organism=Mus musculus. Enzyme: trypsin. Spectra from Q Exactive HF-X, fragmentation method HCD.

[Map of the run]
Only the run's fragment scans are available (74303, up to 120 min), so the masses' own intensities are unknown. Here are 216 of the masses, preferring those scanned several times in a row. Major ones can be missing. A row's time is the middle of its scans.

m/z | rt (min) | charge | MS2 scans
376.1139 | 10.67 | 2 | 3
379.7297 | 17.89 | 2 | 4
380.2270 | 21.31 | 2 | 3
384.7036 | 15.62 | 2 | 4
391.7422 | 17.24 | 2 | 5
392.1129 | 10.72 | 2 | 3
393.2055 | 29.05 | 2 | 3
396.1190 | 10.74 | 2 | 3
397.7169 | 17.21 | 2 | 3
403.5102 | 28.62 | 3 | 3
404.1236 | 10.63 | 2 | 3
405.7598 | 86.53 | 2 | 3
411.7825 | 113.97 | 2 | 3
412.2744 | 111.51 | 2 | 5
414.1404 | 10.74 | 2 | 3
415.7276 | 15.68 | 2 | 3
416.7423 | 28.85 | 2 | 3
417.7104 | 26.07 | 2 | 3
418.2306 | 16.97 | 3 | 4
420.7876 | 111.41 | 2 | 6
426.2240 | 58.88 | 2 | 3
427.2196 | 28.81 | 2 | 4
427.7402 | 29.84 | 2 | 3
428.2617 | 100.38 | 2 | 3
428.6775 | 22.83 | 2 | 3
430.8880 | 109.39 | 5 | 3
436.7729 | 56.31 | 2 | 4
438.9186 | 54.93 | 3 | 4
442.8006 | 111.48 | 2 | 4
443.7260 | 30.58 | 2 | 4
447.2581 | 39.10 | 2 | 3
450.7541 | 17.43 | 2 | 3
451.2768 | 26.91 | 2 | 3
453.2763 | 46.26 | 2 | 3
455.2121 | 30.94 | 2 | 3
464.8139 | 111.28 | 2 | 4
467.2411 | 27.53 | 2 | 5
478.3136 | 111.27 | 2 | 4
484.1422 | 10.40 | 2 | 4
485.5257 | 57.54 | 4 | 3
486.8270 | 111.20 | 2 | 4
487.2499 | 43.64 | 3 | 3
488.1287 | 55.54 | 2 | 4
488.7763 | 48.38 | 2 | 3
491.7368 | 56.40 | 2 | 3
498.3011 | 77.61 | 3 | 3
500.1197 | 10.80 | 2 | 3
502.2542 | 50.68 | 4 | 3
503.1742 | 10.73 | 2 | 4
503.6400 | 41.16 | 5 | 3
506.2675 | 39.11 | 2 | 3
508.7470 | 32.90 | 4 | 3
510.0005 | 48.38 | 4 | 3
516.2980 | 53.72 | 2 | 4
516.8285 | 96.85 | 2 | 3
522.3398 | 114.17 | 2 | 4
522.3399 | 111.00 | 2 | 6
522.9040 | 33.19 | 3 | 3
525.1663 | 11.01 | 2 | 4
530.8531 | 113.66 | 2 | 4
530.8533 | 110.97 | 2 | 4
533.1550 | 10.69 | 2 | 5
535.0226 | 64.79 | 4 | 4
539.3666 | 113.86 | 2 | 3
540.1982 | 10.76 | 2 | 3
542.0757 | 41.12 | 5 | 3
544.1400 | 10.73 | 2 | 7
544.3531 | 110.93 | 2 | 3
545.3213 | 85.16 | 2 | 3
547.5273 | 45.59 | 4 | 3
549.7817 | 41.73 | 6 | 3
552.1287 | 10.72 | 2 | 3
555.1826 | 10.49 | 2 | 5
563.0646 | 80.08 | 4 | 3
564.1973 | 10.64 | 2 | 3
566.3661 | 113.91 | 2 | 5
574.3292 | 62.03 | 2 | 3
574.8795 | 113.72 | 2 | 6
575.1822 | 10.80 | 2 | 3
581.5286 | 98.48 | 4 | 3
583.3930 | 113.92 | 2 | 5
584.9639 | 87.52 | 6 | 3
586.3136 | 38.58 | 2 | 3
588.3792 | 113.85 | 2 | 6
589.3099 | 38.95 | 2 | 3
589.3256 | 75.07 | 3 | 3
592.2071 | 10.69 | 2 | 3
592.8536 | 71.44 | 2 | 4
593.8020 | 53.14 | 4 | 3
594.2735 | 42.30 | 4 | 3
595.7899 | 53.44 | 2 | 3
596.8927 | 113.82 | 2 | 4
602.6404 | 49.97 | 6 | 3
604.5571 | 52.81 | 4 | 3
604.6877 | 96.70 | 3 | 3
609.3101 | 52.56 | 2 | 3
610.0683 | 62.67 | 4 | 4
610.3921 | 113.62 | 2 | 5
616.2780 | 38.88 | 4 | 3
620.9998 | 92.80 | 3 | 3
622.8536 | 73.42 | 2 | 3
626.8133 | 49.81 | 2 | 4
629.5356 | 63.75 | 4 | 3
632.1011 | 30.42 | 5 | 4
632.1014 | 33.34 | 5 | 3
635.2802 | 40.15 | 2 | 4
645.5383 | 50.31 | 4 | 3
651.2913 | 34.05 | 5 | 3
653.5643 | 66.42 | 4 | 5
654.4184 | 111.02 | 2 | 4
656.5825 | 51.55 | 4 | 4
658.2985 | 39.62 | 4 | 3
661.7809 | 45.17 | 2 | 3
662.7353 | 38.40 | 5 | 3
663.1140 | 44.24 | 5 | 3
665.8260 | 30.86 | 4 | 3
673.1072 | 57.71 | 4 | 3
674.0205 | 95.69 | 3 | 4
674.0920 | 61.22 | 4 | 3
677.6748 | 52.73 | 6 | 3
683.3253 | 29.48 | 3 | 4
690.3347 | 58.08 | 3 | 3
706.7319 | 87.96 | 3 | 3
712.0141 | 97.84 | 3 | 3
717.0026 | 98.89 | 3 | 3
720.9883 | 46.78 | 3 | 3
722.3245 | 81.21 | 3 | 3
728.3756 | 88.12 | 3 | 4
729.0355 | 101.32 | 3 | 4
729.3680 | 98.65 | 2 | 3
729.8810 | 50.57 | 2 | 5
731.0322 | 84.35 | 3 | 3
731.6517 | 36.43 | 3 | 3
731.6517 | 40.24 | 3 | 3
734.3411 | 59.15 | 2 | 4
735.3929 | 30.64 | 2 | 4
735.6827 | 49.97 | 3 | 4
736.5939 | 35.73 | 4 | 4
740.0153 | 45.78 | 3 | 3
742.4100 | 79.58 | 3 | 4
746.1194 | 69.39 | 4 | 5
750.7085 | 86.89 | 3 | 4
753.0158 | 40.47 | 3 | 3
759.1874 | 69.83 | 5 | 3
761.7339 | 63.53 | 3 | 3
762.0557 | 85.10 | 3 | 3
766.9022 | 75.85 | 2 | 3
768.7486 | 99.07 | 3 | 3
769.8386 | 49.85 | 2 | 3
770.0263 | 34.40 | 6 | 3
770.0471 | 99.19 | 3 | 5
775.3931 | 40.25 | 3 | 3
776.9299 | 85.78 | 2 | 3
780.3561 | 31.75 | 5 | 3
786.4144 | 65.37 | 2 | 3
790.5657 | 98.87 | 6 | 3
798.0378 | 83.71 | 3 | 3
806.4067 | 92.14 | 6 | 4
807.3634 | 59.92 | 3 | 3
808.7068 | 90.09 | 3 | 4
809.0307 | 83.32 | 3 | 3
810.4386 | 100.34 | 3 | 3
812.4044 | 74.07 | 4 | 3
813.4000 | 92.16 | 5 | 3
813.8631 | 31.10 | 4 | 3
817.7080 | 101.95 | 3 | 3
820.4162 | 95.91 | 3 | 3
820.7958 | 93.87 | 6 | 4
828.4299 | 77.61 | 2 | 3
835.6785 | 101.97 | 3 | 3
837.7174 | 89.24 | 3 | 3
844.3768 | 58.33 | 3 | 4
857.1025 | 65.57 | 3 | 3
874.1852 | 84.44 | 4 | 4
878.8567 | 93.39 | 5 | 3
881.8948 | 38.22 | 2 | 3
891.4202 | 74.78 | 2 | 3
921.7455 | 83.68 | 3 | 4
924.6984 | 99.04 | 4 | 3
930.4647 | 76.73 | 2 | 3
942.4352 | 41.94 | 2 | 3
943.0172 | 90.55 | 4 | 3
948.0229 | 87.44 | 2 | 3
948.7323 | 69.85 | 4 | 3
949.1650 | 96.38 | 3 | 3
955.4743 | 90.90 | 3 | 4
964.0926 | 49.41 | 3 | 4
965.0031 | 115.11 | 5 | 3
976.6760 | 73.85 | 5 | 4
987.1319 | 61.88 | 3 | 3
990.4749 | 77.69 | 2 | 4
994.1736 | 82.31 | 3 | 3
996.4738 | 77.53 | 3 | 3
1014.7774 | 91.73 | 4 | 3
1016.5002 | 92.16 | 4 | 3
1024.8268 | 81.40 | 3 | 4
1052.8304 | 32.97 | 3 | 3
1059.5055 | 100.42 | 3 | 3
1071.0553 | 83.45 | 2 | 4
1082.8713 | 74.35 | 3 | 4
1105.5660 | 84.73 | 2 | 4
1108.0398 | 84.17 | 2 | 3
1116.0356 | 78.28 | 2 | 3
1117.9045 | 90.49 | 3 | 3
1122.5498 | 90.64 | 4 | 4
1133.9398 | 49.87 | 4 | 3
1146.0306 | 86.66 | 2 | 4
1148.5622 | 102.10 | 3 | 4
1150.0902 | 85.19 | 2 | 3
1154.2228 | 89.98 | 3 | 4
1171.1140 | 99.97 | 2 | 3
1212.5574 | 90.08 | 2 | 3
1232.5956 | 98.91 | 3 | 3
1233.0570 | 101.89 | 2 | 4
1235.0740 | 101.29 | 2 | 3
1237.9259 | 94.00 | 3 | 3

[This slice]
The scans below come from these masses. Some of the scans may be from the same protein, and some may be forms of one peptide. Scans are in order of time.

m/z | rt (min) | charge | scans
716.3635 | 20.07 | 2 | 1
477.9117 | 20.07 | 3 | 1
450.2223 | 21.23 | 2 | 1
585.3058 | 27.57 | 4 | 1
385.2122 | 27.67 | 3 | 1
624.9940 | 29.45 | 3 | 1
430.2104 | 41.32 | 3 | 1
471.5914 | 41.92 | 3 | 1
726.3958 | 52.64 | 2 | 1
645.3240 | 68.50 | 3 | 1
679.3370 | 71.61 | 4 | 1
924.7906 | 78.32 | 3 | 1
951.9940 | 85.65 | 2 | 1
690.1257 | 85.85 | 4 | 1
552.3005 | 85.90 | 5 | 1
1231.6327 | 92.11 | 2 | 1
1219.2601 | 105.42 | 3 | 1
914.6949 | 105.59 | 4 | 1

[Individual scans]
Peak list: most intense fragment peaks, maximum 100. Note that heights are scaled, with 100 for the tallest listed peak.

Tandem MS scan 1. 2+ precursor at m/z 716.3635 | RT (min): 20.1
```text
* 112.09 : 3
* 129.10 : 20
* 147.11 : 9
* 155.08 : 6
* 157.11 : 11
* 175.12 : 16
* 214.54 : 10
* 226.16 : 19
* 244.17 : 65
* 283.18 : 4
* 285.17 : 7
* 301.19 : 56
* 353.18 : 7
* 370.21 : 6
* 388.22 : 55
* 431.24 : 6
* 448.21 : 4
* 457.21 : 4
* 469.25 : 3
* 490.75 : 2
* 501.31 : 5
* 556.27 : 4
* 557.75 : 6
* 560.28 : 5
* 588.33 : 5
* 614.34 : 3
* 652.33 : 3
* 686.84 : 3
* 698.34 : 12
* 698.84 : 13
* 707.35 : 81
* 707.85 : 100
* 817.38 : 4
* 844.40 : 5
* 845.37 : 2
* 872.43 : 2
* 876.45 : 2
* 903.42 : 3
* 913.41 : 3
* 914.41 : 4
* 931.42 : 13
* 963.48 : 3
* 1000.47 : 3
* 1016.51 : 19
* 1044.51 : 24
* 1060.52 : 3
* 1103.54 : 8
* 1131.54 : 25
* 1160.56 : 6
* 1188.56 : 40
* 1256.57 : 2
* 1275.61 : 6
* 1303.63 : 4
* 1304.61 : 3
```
Peak assignments: y1 +K (147.11); y2 +P (244.17); y3 +G (301.19); y4 +S (388.22); y5 +I (501.31); y6 +S (588.33); y10 (876.45); y11 +S (963.48); y15 (1275.61); b3 +RGA (285.17); b5 +PS (469.25); b10 (844.40); b11 +S (931.42); b12 +I (1044.51); b13 +S (1131.54); b14 +G (1188.56); y1-H2O (129.10); y2-H2O (226.16); y3-H2O (283.18); y4-H2O (370.21); b11-H2O (913.41); b11-H2O^2+ (457.21); a12 (1016.51); a13 (1103.54); a14 (1160.56); p-H2O^2+ (707.35); p-NH3^2+ (707.85); internal-GP (155.08); immonium R-NH3 (112.09); b11-H2O iso1 (914.41)
Possible identities: {"RGAPSSSGGSSISGPK": 0.99}

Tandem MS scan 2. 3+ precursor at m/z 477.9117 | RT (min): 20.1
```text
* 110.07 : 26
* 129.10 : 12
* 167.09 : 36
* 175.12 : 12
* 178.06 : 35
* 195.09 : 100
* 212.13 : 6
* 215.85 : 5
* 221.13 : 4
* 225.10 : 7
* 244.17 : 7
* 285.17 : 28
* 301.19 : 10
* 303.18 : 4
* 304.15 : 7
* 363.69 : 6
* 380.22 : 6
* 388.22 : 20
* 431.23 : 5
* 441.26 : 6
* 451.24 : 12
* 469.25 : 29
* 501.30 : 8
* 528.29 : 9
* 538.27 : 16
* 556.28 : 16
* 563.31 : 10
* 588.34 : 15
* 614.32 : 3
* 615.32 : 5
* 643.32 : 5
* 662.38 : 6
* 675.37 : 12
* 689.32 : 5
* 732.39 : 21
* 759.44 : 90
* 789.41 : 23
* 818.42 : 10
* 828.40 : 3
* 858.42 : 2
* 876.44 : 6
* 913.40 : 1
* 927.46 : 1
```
Same neutral mass as scan 1, at another charge and at about the same time. Shared peaks include scan 1's b3, b5, y2, y3, y4, y5, y6 and y10.
Peak assignments: y2 +PK (244.17); y3 +G (301.19); y4 +S (388.22); y5 +I (501.30); y6 +S (588.34); y7 +S (675.37); y8 +G (732.39); y9 +G (789.41); y10 +S (876.44); b3 +RGA (285.17); b5 +PS (469.25); b6 +S (556.28); b7 +S (643.32); y1-H2O (129.10); b5-H2O (451.24); b6-H2O (538.27); a5 (441.26); a6 (528.29); a7 (615.32)
Possible identities: {"RGAPSSSGGSSISGPK": 0.99}

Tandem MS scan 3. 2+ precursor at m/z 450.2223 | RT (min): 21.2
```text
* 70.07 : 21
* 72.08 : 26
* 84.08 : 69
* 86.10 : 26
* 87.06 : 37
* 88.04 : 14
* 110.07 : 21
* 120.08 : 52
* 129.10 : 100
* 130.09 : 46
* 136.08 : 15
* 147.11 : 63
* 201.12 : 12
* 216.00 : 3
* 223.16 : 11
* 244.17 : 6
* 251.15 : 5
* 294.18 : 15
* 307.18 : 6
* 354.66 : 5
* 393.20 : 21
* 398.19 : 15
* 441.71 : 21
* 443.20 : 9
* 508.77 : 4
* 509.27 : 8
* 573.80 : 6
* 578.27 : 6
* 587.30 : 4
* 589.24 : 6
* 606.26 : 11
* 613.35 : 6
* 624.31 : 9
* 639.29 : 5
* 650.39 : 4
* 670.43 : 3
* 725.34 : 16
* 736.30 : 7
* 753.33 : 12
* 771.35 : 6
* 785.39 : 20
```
Peak assignments: y1 +K (147.11); y2 +F (294.18); y4 +RY (613.35); y4^2+ (307.18); y6 +GD (785.39); y6^2+ (393.20); b4 (443.20); b5 +Y (606.26); b6 +F (753.33); y1-H2O (129.10); y1-NH3 (130.09); b5-NH3 (589.24); b6-NH3 (736.30); a1 (87.06); a5 (578.27); a6 (725.34); p-NH3^2+ (441.71); immonium K-NH3 (84.08); immonium D (88.04); immonium F (120.08); immonium Y (136.08)
Possible identities: {"NGDRYFK": 0.98}

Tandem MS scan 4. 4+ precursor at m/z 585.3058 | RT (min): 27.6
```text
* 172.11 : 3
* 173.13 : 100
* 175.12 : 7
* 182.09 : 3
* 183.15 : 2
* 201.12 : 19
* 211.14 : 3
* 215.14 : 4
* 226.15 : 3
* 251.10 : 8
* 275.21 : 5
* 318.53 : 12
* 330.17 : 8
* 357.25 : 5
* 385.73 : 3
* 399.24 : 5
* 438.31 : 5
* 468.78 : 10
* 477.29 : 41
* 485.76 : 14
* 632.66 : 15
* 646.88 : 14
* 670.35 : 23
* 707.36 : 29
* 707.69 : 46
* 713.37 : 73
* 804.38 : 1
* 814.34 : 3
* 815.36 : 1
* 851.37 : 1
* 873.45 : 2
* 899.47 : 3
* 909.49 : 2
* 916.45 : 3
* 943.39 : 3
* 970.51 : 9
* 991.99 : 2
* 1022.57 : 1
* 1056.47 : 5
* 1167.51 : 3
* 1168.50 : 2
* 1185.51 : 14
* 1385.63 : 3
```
Peak assignments: y1 +R (175.12); y8^2+ (477.29); y8^3+ (318.53); y15^3+ (632.66); y16^3+ +L (670.35); y17^3+ +E (713.37); b2 +SI (201.12); b3 +E (330.17); b11 (1385.63); y8-NH3^2+ (468.78); a2 (173.13)
Possible identities: {"SIELEHFEERDKRPRPGSR": 0.90}

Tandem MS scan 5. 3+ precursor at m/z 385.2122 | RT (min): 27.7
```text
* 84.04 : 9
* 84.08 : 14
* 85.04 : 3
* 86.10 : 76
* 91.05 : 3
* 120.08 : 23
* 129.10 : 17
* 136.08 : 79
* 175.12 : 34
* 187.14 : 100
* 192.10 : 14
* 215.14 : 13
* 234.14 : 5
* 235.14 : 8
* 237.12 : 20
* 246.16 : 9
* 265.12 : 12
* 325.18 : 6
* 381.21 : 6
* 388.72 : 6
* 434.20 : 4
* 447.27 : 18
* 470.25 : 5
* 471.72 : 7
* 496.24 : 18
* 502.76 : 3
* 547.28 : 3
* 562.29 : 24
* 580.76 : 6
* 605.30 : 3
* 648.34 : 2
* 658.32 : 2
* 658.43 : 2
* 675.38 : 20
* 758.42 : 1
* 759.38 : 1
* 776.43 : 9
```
Peak assignments: y4 (447.27); y5 +D (562.29); y6 +I (675.38); y7 +T (776.43); y7^2+ (388.72); y8^2+ +Y (470.25); b2 +TI (215.14); y1-H2O (129.10); y7-H2O (758.42); a2 (187.14); internal-YT-CO (237.12); internal-YT (265.12); immonium K-NH3 (84.08); immonium L/I (86.10); immonium Y (136.08)
Possible identities: {"TIYTIDGSRK": 0.99}

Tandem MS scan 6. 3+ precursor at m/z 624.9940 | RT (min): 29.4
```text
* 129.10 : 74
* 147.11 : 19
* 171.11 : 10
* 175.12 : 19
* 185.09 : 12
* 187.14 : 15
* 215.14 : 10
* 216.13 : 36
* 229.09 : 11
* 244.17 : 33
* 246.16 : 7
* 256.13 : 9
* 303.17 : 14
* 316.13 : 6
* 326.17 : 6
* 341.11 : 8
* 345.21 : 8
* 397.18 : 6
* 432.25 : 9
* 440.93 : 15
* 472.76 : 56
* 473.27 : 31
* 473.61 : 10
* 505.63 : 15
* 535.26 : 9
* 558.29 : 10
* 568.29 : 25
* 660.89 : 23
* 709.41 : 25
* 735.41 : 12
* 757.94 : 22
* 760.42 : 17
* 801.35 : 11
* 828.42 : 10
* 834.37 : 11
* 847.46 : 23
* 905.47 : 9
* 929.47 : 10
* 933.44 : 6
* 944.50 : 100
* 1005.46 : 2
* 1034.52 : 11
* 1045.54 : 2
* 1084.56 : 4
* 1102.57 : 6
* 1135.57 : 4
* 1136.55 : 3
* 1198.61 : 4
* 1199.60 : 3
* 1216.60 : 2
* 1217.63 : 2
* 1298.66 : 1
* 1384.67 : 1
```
Peak assignments: y1 +K (147.11); y2 +P (244.17); y3 +T (345.21); y4 +S (432.25); y7 +SQL (760.42); y8 +S (847.46); y9 +P (944.50); y9^2+ (472.76); y10 +T (1045.54); y11 +G (1102.57); b2 +SK (216.13); b3 +S (303.17); b6 +PAS (558.29); b9 +VNG (828.42); b10 +T (929.47); y1-H2O (129.10); y11-H2O (1084.56); y12-H2O (1198.61); y13-NH3 (1298.66); internal-SP (185.09); internal-SPA (256.13)
Possible identities: {"SKSPASVNGTPSSQLSTPK": 0.99}

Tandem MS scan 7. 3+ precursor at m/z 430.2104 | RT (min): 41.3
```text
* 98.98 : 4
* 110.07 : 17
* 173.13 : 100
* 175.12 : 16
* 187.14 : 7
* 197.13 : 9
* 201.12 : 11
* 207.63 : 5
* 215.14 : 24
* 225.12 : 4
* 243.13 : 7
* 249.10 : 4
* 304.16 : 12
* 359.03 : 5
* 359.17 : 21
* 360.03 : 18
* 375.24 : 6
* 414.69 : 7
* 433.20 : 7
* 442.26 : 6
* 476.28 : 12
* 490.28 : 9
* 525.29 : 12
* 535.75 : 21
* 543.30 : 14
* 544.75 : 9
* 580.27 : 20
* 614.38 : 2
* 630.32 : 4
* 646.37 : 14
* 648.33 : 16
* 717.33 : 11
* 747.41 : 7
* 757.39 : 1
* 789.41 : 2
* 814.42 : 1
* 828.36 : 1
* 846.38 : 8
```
Peak assignments: y1 +R (175.12); y2 +E (304.16); y3 +E (433.20); y4 +F (580.27); y5 +H (717.33); y5^2+ (359.17); y6 +E (846.38); y8^2+ +EL (544.75); b2 +SI (201.12); y6-H2O (828.36); y6-H2O^2+ (414.69); y8-H2O^2+ (535.75); a2 (173.13); internal-IE-CO (215.14); internal-IE-H2O (225.12); internal-IE (243.13); immonium H (110.07)
Possible identities: {"SIELEHFEER": 0.99}

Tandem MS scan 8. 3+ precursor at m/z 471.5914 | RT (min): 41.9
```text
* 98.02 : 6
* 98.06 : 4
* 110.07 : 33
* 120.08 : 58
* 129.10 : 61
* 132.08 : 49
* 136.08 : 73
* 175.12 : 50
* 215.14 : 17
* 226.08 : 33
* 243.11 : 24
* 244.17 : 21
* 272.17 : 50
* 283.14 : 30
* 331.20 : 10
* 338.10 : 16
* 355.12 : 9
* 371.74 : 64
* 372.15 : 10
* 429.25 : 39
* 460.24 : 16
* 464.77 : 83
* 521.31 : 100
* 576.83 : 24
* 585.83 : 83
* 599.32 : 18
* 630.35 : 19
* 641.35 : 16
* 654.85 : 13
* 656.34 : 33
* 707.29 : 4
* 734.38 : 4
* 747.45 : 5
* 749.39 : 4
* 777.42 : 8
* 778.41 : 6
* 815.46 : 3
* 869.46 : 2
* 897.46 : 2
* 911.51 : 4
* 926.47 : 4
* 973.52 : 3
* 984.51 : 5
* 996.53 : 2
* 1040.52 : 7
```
Peak assignments: y1 +R (175.12); y7^2+ (371.74); y8^2+ +D (429.25); y9^2+ +A (464.77); y10^2+ +L (521.31); y11^2+ +E (585.83); b2 +NQ (243.11); b3 +E (372.15); y9-NH3 (911.51); y11-H2O^2+ (576.83); y12-NH3^2+ (641.35); b2-NH3 (226.08)
Possible identities: {"NQELADAVLAGRR": 0.99}

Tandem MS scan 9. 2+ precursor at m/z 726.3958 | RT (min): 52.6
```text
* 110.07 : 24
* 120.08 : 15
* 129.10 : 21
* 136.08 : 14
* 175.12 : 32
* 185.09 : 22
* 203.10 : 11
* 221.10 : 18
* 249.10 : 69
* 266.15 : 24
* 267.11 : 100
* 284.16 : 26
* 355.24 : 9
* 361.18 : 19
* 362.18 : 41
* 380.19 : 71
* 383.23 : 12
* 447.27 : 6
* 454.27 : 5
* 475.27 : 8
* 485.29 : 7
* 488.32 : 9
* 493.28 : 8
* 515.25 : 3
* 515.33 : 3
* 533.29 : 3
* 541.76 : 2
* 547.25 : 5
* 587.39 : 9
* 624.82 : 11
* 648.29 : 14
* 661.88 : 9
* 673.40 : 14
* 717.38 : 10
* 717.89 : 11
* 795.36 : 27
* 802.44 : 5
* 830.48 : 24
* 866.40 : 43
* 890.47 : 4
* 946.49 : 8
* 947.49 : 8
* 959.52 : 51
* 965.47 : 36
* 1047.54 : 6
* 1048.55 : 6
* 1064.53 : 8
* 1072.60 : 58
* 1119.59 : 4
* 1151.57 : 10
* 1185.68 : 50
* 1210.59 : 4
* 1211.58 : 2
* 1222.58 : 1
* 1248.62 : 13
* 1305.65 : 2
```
Peak assignments: y1 +R (175.12); y4 +SIL (488.32); y5 +V (587.39); y7 +NE (830.48); y8 +E (959.52); y9 +I (1072.60); y10 +L (1185.68); y11^2+ +H (661.88); b2 +EH (267.11); b3 +L (380.19); b4 +I (493.28); b2-H2O (249.10); b3-H2O (362.18); b4-H2O (475.27); p-NH3^2+ (717.89); immonium H (110.07)
Possible identities: {"EHLIENEVSILR": 0.99}
Probable co-eluting peptide: TTPSVVAFTADGER, 2+, precursor 725.86. Ions: b2 (203.10); y3 (361.18); y5 (547.25); y6 (648.29); y7 (795.36); y8 (866.40); y9 (965.47); y10 (1064.53); y11 (1151.57); y12 (1248.62)

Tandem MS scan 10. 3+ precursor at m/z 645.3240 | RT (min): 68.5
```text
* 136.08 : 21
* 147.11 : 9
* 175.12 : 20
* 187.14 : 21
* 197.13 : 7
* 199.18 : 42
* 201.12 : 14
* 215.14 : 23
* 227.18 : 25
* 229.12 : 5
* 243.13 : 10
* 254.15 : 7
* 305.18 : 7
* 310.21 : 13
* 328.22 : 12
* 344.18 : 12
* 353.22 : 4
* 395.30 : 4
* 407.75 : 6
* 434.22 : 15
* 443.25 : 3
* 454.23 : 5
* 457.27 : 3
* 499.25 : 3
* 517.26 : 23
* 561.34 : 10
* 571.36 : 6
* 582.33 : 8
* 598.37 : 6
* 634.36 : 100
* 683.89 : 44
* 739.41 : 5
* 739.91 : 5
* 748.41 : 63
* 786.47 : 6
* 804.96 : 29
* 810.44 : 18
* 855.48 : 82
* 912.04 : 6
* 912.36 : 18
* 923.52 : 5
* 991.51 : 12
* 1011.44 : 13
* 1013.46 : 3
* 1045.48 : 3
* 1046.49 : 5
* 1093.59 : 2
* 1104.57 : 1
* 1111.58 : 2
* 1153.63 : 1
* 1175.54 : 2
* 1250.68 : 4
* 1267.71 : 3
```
Peak assignments: y1 +K (147.11); y3 +GT (305.18); y5 +PD (517.26); y9 (1011.44); b2 +DI (229.12); b7 (810.44); b8 +L (923.52); y5-H2O (499.25); a2 (201.12); immonium Y (136.08)
Possible identities: {"DIKPENLLVCEYPDGTK": 0.90}

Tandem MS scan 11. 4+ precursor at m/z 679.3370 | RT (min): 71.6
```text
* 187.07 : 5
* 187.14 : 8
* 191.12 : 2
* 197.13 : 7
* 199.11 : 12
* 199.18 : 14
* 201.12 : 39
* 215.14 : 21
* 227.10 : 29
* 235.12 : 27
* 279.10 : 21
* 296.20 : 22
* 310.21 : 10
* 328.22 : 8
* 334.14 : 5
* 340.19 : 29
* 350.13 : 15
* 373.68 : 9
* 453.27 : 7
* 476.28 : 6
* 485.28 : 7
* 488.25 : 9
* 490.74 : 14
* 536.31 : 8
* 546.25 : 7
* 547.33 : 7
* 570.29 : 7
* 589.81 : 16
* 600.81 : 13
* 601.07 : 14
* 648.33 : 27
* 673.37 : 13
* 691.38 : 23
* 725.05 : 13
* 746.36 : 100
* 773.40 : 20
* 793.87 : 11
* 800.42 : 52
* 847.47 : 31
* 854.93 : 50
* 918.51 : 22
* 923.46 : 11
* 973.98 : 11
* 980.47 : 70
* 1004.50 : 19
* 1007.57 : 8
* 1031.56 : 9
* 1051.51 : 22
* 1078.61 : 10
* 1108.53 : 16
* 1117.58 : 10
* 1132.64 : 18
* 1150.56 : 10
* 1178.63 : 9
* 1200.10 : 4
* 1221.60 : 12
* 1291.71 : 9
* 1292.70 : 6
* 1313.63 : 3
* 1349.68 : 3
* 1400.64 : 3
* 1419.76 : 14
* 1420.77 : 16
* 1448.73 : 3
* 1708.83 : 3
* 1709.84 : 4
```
Peak assignments: y4 (547.33); y9 (1051.51); y10 +V (1150.56); y11 +Y (1313.63); y12 +S (1400.64); y14^2+ +GE (793.87); b7 (773.40)
Possible identities: {"KVTSLDELLEGESYVCASNEPFRK": 0.85}
Probable co-eluting peptide: ISIPELLTHPYVQIQPHPGSQMAR, 4+, precursor 678.86. Ions: b2 (201.12); y7 (746.36); y9 (980.47); y10 (1108.53); y12 (1349.68)

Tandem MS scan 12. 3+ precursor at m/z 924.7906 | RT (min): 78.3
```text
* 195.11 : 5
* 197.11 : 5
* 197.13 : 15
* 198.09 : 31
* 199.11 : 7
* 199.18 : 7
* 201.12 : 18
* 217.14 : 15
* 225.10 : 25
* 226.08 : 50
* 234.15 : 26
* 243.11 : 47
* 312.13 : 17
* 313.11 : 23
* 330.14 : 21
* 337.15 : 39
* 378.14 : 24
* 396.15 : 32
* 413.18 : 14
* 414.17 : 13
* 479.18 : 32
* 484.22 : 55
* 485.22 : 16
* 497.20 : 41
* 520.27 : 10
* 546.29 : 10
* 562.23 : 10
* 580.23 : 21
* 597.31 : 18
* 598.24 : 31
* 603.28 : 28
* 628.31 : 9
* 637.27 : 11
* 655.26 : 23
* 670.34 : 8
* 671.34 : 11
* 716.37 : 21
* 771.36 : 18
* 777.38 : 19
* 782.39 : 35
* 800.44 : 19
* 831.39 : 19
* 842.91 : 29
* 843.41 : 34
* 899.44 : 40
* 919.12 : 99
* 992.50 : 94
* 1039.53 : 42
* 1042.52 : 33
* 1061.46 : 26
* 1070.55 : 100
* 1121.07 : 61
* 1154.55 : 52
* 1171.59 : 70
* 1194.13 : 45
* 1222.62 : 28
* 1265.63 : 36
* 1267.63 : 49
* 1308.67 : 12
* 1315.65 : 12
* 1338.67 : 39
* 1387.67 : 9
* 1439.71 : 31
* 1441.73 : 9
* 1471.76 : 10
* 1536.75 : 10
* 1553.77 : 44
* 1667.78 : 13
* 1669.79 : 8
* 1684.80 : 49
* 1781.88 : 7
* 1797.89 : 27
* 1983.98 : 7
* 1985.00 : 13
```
Peak assignments: y2 +SK (234.15); y3 +C (337.15); y4 +F (484.22); y5 +I (597.31); y7 +GQ (782.39); y9 +KE (1039.53); y9^2+ (520.27); y10 +D (1154.55); y11 +L (1267.63); y12 +A (1338.67); y13 +T (1439.71); y14 +N (1553.77); y14^2+ (777.38); y15 +M (1684.80); y15^2+ (842.91); y16 +I (1797.89); y16^2+ (899.44); y18 +SV (1983.98); y18^2+ (992.50); y20^2+ +GV (1070.55); y21^2+ +T (1121.07); y22^2+ +T (1171.59); y24^2+ +ST (1265.63); b2 +QN (243.11); b3 +S (330.14); y14-NH3 (1536.75); y15-NH3 (1667.78); b2-H2O (225.10); b2-NH3 (226.08); b3-H2O (312.13); b3-NH3 (313.11); b4-H2O (413.18); b4-NH3 (414.17); b8-H2O (771.36); b13-H2O (1315.65); p-NH3^3+ (919.12); y15^2+ iso1 (843.41)
Possible identities: {"QNSTTTGVSVIMNTALDKEGQIFCSK": 0.99}

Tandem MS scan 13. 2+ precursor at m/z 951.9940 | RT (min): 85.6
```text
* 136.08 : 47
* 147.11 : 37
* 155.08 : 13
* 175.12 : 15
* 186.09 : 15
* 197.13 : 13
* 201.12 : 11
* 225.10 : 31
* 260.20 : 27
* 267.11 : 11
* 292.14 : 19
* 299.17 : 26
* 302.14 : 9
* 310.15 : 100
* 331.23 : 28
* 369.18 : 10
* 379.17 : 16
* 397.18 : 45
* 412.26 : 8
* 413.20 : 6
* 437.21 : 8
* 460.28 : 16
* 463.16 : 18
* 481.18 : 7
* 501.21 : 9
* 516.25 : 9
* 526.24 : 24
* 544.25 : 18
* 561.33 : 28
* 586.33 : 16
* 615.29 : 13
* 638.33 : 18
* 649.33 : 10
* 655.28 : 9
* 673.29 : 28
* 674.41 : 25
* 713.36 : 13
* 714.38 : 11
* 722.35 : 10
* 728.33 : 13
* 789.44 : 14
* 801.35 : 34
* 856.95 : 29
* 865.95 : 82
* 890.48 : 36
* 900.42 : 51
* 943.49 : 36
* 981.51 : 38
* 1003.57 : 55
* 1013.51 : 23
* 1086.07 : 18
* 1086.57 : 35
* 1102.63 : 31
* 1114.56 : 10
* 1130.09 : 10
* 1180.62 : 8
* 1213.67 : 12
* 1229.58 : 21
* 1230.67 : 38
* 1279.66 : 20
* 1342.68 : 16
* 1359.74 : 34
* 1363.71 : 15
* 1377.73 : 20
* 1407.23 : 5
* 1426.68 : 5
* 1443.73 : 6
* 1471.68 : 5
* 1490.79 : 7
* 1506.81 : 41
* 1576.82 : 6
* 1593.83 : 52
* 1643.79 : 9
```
Peak assignments: y1 +K (147.11); y2 +I (260.20); y3 +A (331.23); y4 +E (460.28); y5 +T (561.33); y6 +I (674.41); y7 +D (789.44); y8 +T (890.48); y9 +L (1003.57); y10 +V (1102.63); y12 +EQ (1359.74); y13 +F (1506.81); y14 +S (1593.83); y15^2+ +H (865.95); b3 +TAH (310.15); b4 +S (397.18); b5 +F (544.25); b6 +E (673.29); b7 +Q (801.35); b8 +V (900.42); b9 +L (1013.51); b10 +T (1114.56); b11 +D (1229.58); b11^2+ (615.29); b12 +I (1342.68); b13^2+ +T (722.35); b15 +EA (1643.79); y11-NH3 (1213.67); y14-NH3 (1576.82); y15-H2O^2+ (856.95); b2-H2O (155.08); b3-H2O (292.14); b4-H2O (379.17); b5-H2O (526.24); b6-H2O (655.28); b13-NH3 (1426.68); b13-H2O^2+ (713.36); p-NH3^2+ (943.49); internal-HS (225.10); internal-TEA (302.14); internal-HSFE (501.21)
Possible identities: {"TAHSFEQVLTDITEAIK": 0.99}

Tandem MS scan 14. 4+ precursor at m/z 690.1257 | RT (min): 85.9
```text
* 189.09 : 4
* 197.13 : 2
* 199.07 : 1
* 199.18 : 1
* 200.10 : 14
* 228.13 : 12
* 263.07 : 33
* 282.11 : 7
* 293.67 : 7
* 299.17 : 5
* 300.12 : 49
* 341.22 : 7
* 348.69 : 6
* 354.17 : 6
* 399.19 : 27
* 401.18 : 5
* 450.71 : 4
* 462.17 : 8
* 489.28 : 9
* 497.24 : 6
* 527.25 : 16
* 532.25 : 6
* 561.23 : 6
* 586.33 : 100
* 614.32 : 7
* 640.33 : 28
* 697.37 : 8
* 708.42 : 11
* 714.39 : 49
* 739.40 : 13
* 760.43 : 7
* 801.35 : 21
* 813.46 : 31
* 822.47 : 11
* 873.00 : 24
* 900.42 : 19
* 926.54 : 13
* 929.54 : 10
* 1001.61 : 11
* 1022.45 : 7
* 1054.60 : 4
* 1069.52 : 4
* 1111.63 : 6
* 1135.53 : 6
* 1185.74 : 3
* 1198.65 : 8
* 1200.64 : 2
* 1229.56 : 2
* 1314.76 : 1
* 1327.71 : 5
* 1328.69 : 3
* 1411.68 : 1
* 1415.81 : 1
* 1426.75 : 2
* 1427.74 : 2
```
Relative to scan 13, the neutral mass is about 854.50 Da heavier. The peaks in common include that scan's b7 and b8. Shifted by that mass: that scan's y1 to 1001.61 (y9 here), y3 to 1185.74 (y11 here), y4 to 1314.76 (y12 here), y5 to 1415.81 (y13 here).
Peak assignments: y7 (760.43); y9 +KL (1001.61); y11 +AI (1185.74); y12 +E (1314.76); y13 +T (1415.81); y13^2+ (708.42); y15^2+ +DI (822.47); y16^2+ +T (873.00); y17^2+ +L (929.54); b7 (801.35); b7^2+ (401.18); b8 +V (900.42); b8^2+ (450.71); y15-H2O^2+ (813.46); internal-QVL (341.22)
Possible identities: {"TAHSFEQVLTDITEAIKLDSGVVKR": 0.90}

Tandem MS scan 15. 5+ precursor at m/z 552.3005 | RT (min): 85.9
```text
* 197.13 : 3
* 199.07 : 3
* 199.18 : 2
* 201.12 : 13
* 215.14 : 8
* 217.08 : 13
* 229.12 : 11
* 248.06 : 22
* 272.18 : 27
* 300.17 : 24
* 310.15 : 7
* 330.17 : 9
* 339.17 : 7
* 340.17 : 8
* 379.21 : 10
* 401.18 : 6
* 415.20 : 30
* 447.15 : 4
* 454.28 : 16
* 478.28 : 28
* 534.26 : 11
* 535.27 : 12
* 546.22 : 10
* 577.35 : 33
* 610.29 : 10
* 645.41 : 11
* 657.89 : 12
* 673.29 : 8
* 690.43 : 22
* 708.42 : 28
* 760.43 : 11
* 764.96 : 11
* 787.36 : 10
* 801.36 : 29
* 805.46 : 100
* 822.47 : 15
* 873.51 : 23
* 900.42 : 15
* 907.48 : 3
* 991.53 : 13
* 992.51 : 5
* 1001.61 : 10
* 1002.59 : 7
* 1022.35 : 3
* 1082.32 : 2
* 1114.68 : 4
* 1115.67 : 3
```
Same neutral mass as scan 14, at another charge and at about the same time. The peaks in common include that scan's b7, b7^2+, b8, y7, y9, y13^2+ and y15^2+.
Peak assignments: y6 (645.41); y7 +D (760.43); y8 +L (873.51); y9 +K (1001.61); y10 +I (1114.68); y12^2+ +EA (657.89); y13^2+ +T (708.42); y14^2+ +I (764.96); y15^2+ +D (822.47); b3 +TAH (310.15); b6 +SFE (673.29); b7 +Q (801.36); b7^2+ (401.18); b8 +V (900.42); internal-LTD (330.17)
Possible identities: {"TAHSFEQVLTDITEAIKLDSGVVKR": 0.99}
Probable co-eluting peptide: LWDLVVFGR, 2+, precursor 552.81. Ions: b2 (300.17); b3 (415.20); y4 (478.28); y5 (577.35); y6 (690.43); y7 (805.46); y8 (991.53)

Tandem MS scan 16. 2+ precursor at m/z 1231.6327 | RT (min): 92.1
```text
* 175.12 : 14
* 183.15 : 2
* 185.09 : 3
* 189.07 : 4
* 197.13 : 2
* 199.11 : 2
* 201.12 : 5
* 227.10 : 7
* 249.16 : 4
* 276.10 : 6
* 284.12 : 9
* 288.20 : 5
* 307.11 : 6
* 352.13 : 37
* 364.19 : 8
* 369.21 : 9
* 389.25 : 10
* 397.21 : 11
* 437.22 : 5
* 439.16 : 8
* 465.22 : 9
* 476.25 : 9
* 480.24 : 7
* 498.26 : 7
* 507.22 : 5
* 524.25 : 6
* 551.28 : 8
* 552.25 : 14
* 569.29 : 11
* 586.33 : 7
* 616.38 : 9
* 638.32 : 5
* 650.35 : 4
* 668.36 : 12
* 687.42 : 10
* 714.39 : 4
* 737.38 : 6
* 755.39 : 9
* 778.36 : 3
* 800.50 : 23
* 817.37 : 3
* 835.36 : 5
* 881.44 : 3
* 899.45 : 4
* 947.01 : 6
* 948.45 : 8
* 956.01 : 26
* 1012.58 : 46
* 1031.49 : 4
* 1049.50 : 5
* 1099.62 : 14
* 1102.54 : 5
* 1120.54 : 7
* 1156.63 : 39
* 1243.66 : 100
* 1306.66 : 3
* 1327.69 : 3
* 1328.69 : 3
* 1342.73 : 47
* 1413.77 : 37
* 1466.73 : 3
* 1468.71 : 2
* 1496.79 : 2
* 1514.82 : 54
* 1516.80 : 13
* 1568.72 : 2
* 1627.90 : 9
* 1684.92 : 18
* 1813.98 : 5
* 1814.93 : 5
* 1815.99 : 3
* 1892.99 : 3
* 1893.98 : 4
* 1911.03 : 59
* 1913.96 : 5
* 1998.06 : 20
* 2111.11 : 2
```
Peak assignments: y1 +R (175.12); y2 +L (288.20); y3 +T (389.25); y5 +NL (616.38); y6 +A (687.42); y7 +L (800.50); y9 +PD (1012.58); y10 +S (1099.62); y11 +G (1156.63); y12 +S (1243.66); y13 +V (1342.73); y14 +A (1413.77); y15 +T (1514.82); y16 +L (1627.90); y17 +G (1684.92); y18 +E (1813.98); y19 +P (1911.03); y19^2+ (956.01); y20 +S (1998.06); b2 +GM (189.07); b3 +Y (352.13); b4 +L (465.22); b5 +S (552.25); b8 +PEG (835.36); b9 +L (948.45); b10 +T (1049.50); b11 +A (1120.54); y15-H2O (1496.79); y19-H2O (1892.99); y19-NH3 (1893.98); y19-H2O^2+ (947.01); b10-H2O (1031.49); a4 (437.22); a5 (524.25); internal-SP (185.09); internal-PE-CO (199.11); internal-LS (201.12); internal-PE (227.10); internal-PEG (284.12); internal-YLS (364.19); internal-PEGL (397.21); internal-PEGLT (498.26); internal-PEGLTA (569.29)
Possible identities: {"GMYLSPEGLTAVSGSPDLANLTLR": 0.99}

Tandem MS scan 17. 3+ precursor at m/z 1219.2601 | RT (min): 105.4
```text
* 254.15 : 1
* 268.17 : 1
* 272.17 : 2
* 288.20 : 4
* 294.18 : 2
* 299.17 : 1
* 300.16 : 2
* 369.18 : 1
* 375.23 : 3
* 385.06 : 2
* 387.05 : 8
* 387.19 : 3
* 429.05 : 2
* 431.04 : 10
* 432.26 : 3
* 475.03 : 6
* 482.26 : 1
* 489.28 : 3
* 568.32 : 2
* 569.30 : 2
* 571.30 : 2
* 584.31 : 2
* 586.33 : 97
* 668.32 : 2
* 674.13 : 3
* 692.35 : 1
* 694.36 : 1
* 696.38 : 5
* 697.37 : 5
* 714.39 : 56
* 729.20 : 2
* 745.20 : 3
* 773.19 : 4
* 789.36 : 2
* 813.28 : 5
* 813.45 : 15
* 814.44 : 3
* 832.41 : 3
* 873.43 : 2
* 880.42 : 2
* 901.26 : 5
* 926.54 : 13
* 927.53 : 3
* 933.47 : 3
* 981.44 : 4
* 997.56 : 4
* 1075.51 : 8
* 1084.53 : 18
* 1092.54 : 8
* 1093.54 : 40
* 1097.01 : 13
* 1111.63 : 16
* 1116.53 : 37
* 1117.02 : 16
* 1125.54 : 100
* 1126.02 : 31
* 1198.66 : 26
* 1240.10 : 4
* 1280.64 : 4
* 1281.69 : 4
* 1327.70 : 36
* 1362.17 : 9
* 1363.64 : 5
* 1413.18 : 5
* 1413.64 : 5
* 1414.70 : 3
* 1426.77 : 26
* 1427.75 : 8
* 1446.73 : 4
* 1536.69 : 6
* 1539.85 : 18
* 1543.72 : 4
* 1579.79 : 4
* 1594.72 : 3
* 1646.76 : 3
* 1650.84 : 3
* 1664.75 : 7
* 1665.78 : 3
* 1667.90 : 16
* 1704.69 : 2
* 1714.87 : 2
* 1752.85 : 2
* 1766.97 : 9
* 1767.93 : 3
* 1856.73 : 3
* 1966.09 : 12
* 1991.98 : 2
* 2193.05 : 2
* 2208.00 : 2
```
Peak assignments: y6 (692.35); y11 (1280.64); y21^2+ (1240.10); y23^2+ +PF (1362.17); b4 (387.19); b6 +LA (571.30); b8 +NF (832.41); b9 +T (933.47); y19-NH3^2+ (1125.54); b3-H2O (254.15); b4-H2O (369.18); b5-H2O (482.26); b7-NH3 (668.32)
Possible identities: {"SLADLANFTPFPDEWTVEDKVLFEQAFGFHGK": 0.60}

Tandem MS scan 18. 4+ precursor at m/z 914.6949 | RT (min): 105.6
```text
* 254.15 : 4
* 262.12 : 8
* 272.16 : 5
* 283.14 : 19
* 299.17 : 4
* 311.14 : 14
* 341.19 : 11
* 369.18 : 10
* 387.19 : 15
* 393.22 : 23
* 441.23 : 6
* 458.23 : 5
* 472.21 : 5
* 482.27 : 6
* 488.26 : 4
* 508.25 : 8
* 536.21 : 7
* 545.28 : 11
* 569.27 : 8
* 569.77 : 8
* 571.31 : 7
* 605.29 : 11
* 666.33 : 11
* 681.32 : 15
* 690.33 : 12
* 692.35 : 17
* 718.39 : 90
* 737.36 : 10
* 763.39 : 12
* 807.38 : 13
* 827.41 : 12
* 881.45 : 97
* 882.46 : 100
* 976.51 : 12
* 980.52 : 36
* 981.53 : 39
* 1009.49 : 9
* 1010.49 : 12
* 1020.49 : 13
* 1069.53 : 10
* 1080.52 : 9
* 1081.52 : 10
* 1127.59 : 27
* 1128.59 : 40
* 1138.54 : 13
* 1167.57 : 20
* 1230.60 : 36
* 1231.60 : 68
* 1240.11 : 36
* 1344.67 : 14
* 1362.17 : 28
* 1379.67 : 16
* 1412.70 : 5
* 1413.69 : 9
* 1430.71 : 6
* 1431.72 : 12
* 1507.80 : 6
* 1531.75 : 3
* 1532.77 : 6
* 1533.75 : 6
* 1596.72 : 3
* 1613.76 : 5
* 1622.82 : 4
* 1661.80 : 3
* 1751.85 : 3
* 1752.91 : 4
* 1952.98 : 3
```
Peak assignments: y3 +HGK (341.19); y4 +F (488.26); y5 +G (545.28); y6 +F (692.35); y7 +A (763.39); y9 +EQ (1020.49); y10 +F (1167.57); y13 +KVL (1507.80); y14 +D (1622.82); y15 +E (1751.85); y17^2+ +TV (976.51); y18^2+ +W (1069.53); y21^2+ +PDE (1240.11); y23^2+ +PF (1362.17); y24^2+ +T (1412.70); b3 +SLA (272.16); b4 +D (387.19); b6 +LA (571.31); y21-NH3^2+ (1231.60); b3-H2O (254.15); b4-H2O (369.18); b5-H2O (482.27); internal-LAN (299.17)
Possible identities: {"SLADLANFTPFPDEWTVEDKVLFEQAFGFHGK": 0.99}
Probable co-eluting peptide: YFAGNLASGGAAGATSLCFVYPLDFAR, 3+, precursor 913.78. Ions: b2 (311.14); y3 (393.22); y4 (508.25); b6 (666.33); y6 (718.39); b7 (737.36); y7 (881.45); y8 (980.52); b12 (1080.52); y9 (1127.59); y10 (1230.60); y12 (1430.71)

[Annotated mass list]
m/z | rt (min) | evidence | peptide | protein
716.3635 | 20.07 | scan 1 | RGAPSSSGGSSISGPK | Dclk2
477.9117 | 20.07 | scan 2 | RGAPSSSGGSSISGPK | Dclk2
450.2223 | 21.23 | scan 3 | NGDRYFK | Dclk2 (or a close relative)
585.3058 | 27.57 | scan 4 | SIELEHFEERDKRPRPGSR | Dclk2
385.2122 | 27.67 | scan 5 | TIYTIDGSRK | Dclk2
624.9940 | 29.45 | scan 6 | SKSPASVNGTPSSQLSTPK | Dclk2
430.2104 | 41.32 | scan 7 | SIELEHFEER | Dclk2
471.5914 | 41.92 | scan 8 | NQELADAVLAGRR | Pmf1
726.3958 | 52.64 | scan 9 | EHLIENEVSILR | Dclk2
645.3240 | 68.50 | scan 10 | DIKPENLLVCEYPDGTK | Dclk2
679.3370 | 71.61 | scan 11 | KVTSLDELLEGESYVCASNEPFRK | Dclk2
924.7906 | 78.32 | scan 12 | QNSTTTGVSVIMNTALDKEGQIFCSK | Dclk2
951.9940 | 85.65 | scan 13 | TAHSFEQVLTDITEAIK | Dclk2 (or a close relative)
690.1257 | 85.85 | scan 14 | TAHSFEQVLTDITEAIKLDSGVVKR | Dclk2
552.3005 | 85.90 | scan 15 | TAHSFEQVLTDITEAIKLDSGVVKR | Dclk2
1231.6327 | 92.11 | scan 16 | GMYLSPEGLTAVSGSPDLANLTLR | Rcor2
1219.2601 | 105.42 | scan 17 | SLADLANFTPFPDEWTVEDKVLFEQAFGFHGK (uncertain) | Rcor2, if the peptide is right
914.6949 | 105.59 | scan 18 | SLADLANFTPFPDEWTVEDKVLFEQAFGFHGK | Rcor2

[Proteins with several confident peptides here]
- Scans 1, 2, 3, 4, 5, 6, 7, 9, 10, 11, 12, 13, 14 and 15: 12 peptides of Serine/threonine-protein kinase DCLK2 (Dclk2, Q6PGN3). These scans cover residues 6-40, 79-85, 122-154, 219-243, 314-332, 433-444, 514-530 and 679-704 of its 756 residues. 2 of the peptides could also come from a close relative.
- Scans 16 and 18: 2 peptides of REST corepressor 2 (Rcor2, Q8C796). These scans cover residues 121-152 and 262-285 of its 523 residues. Scan 17 may belong here too.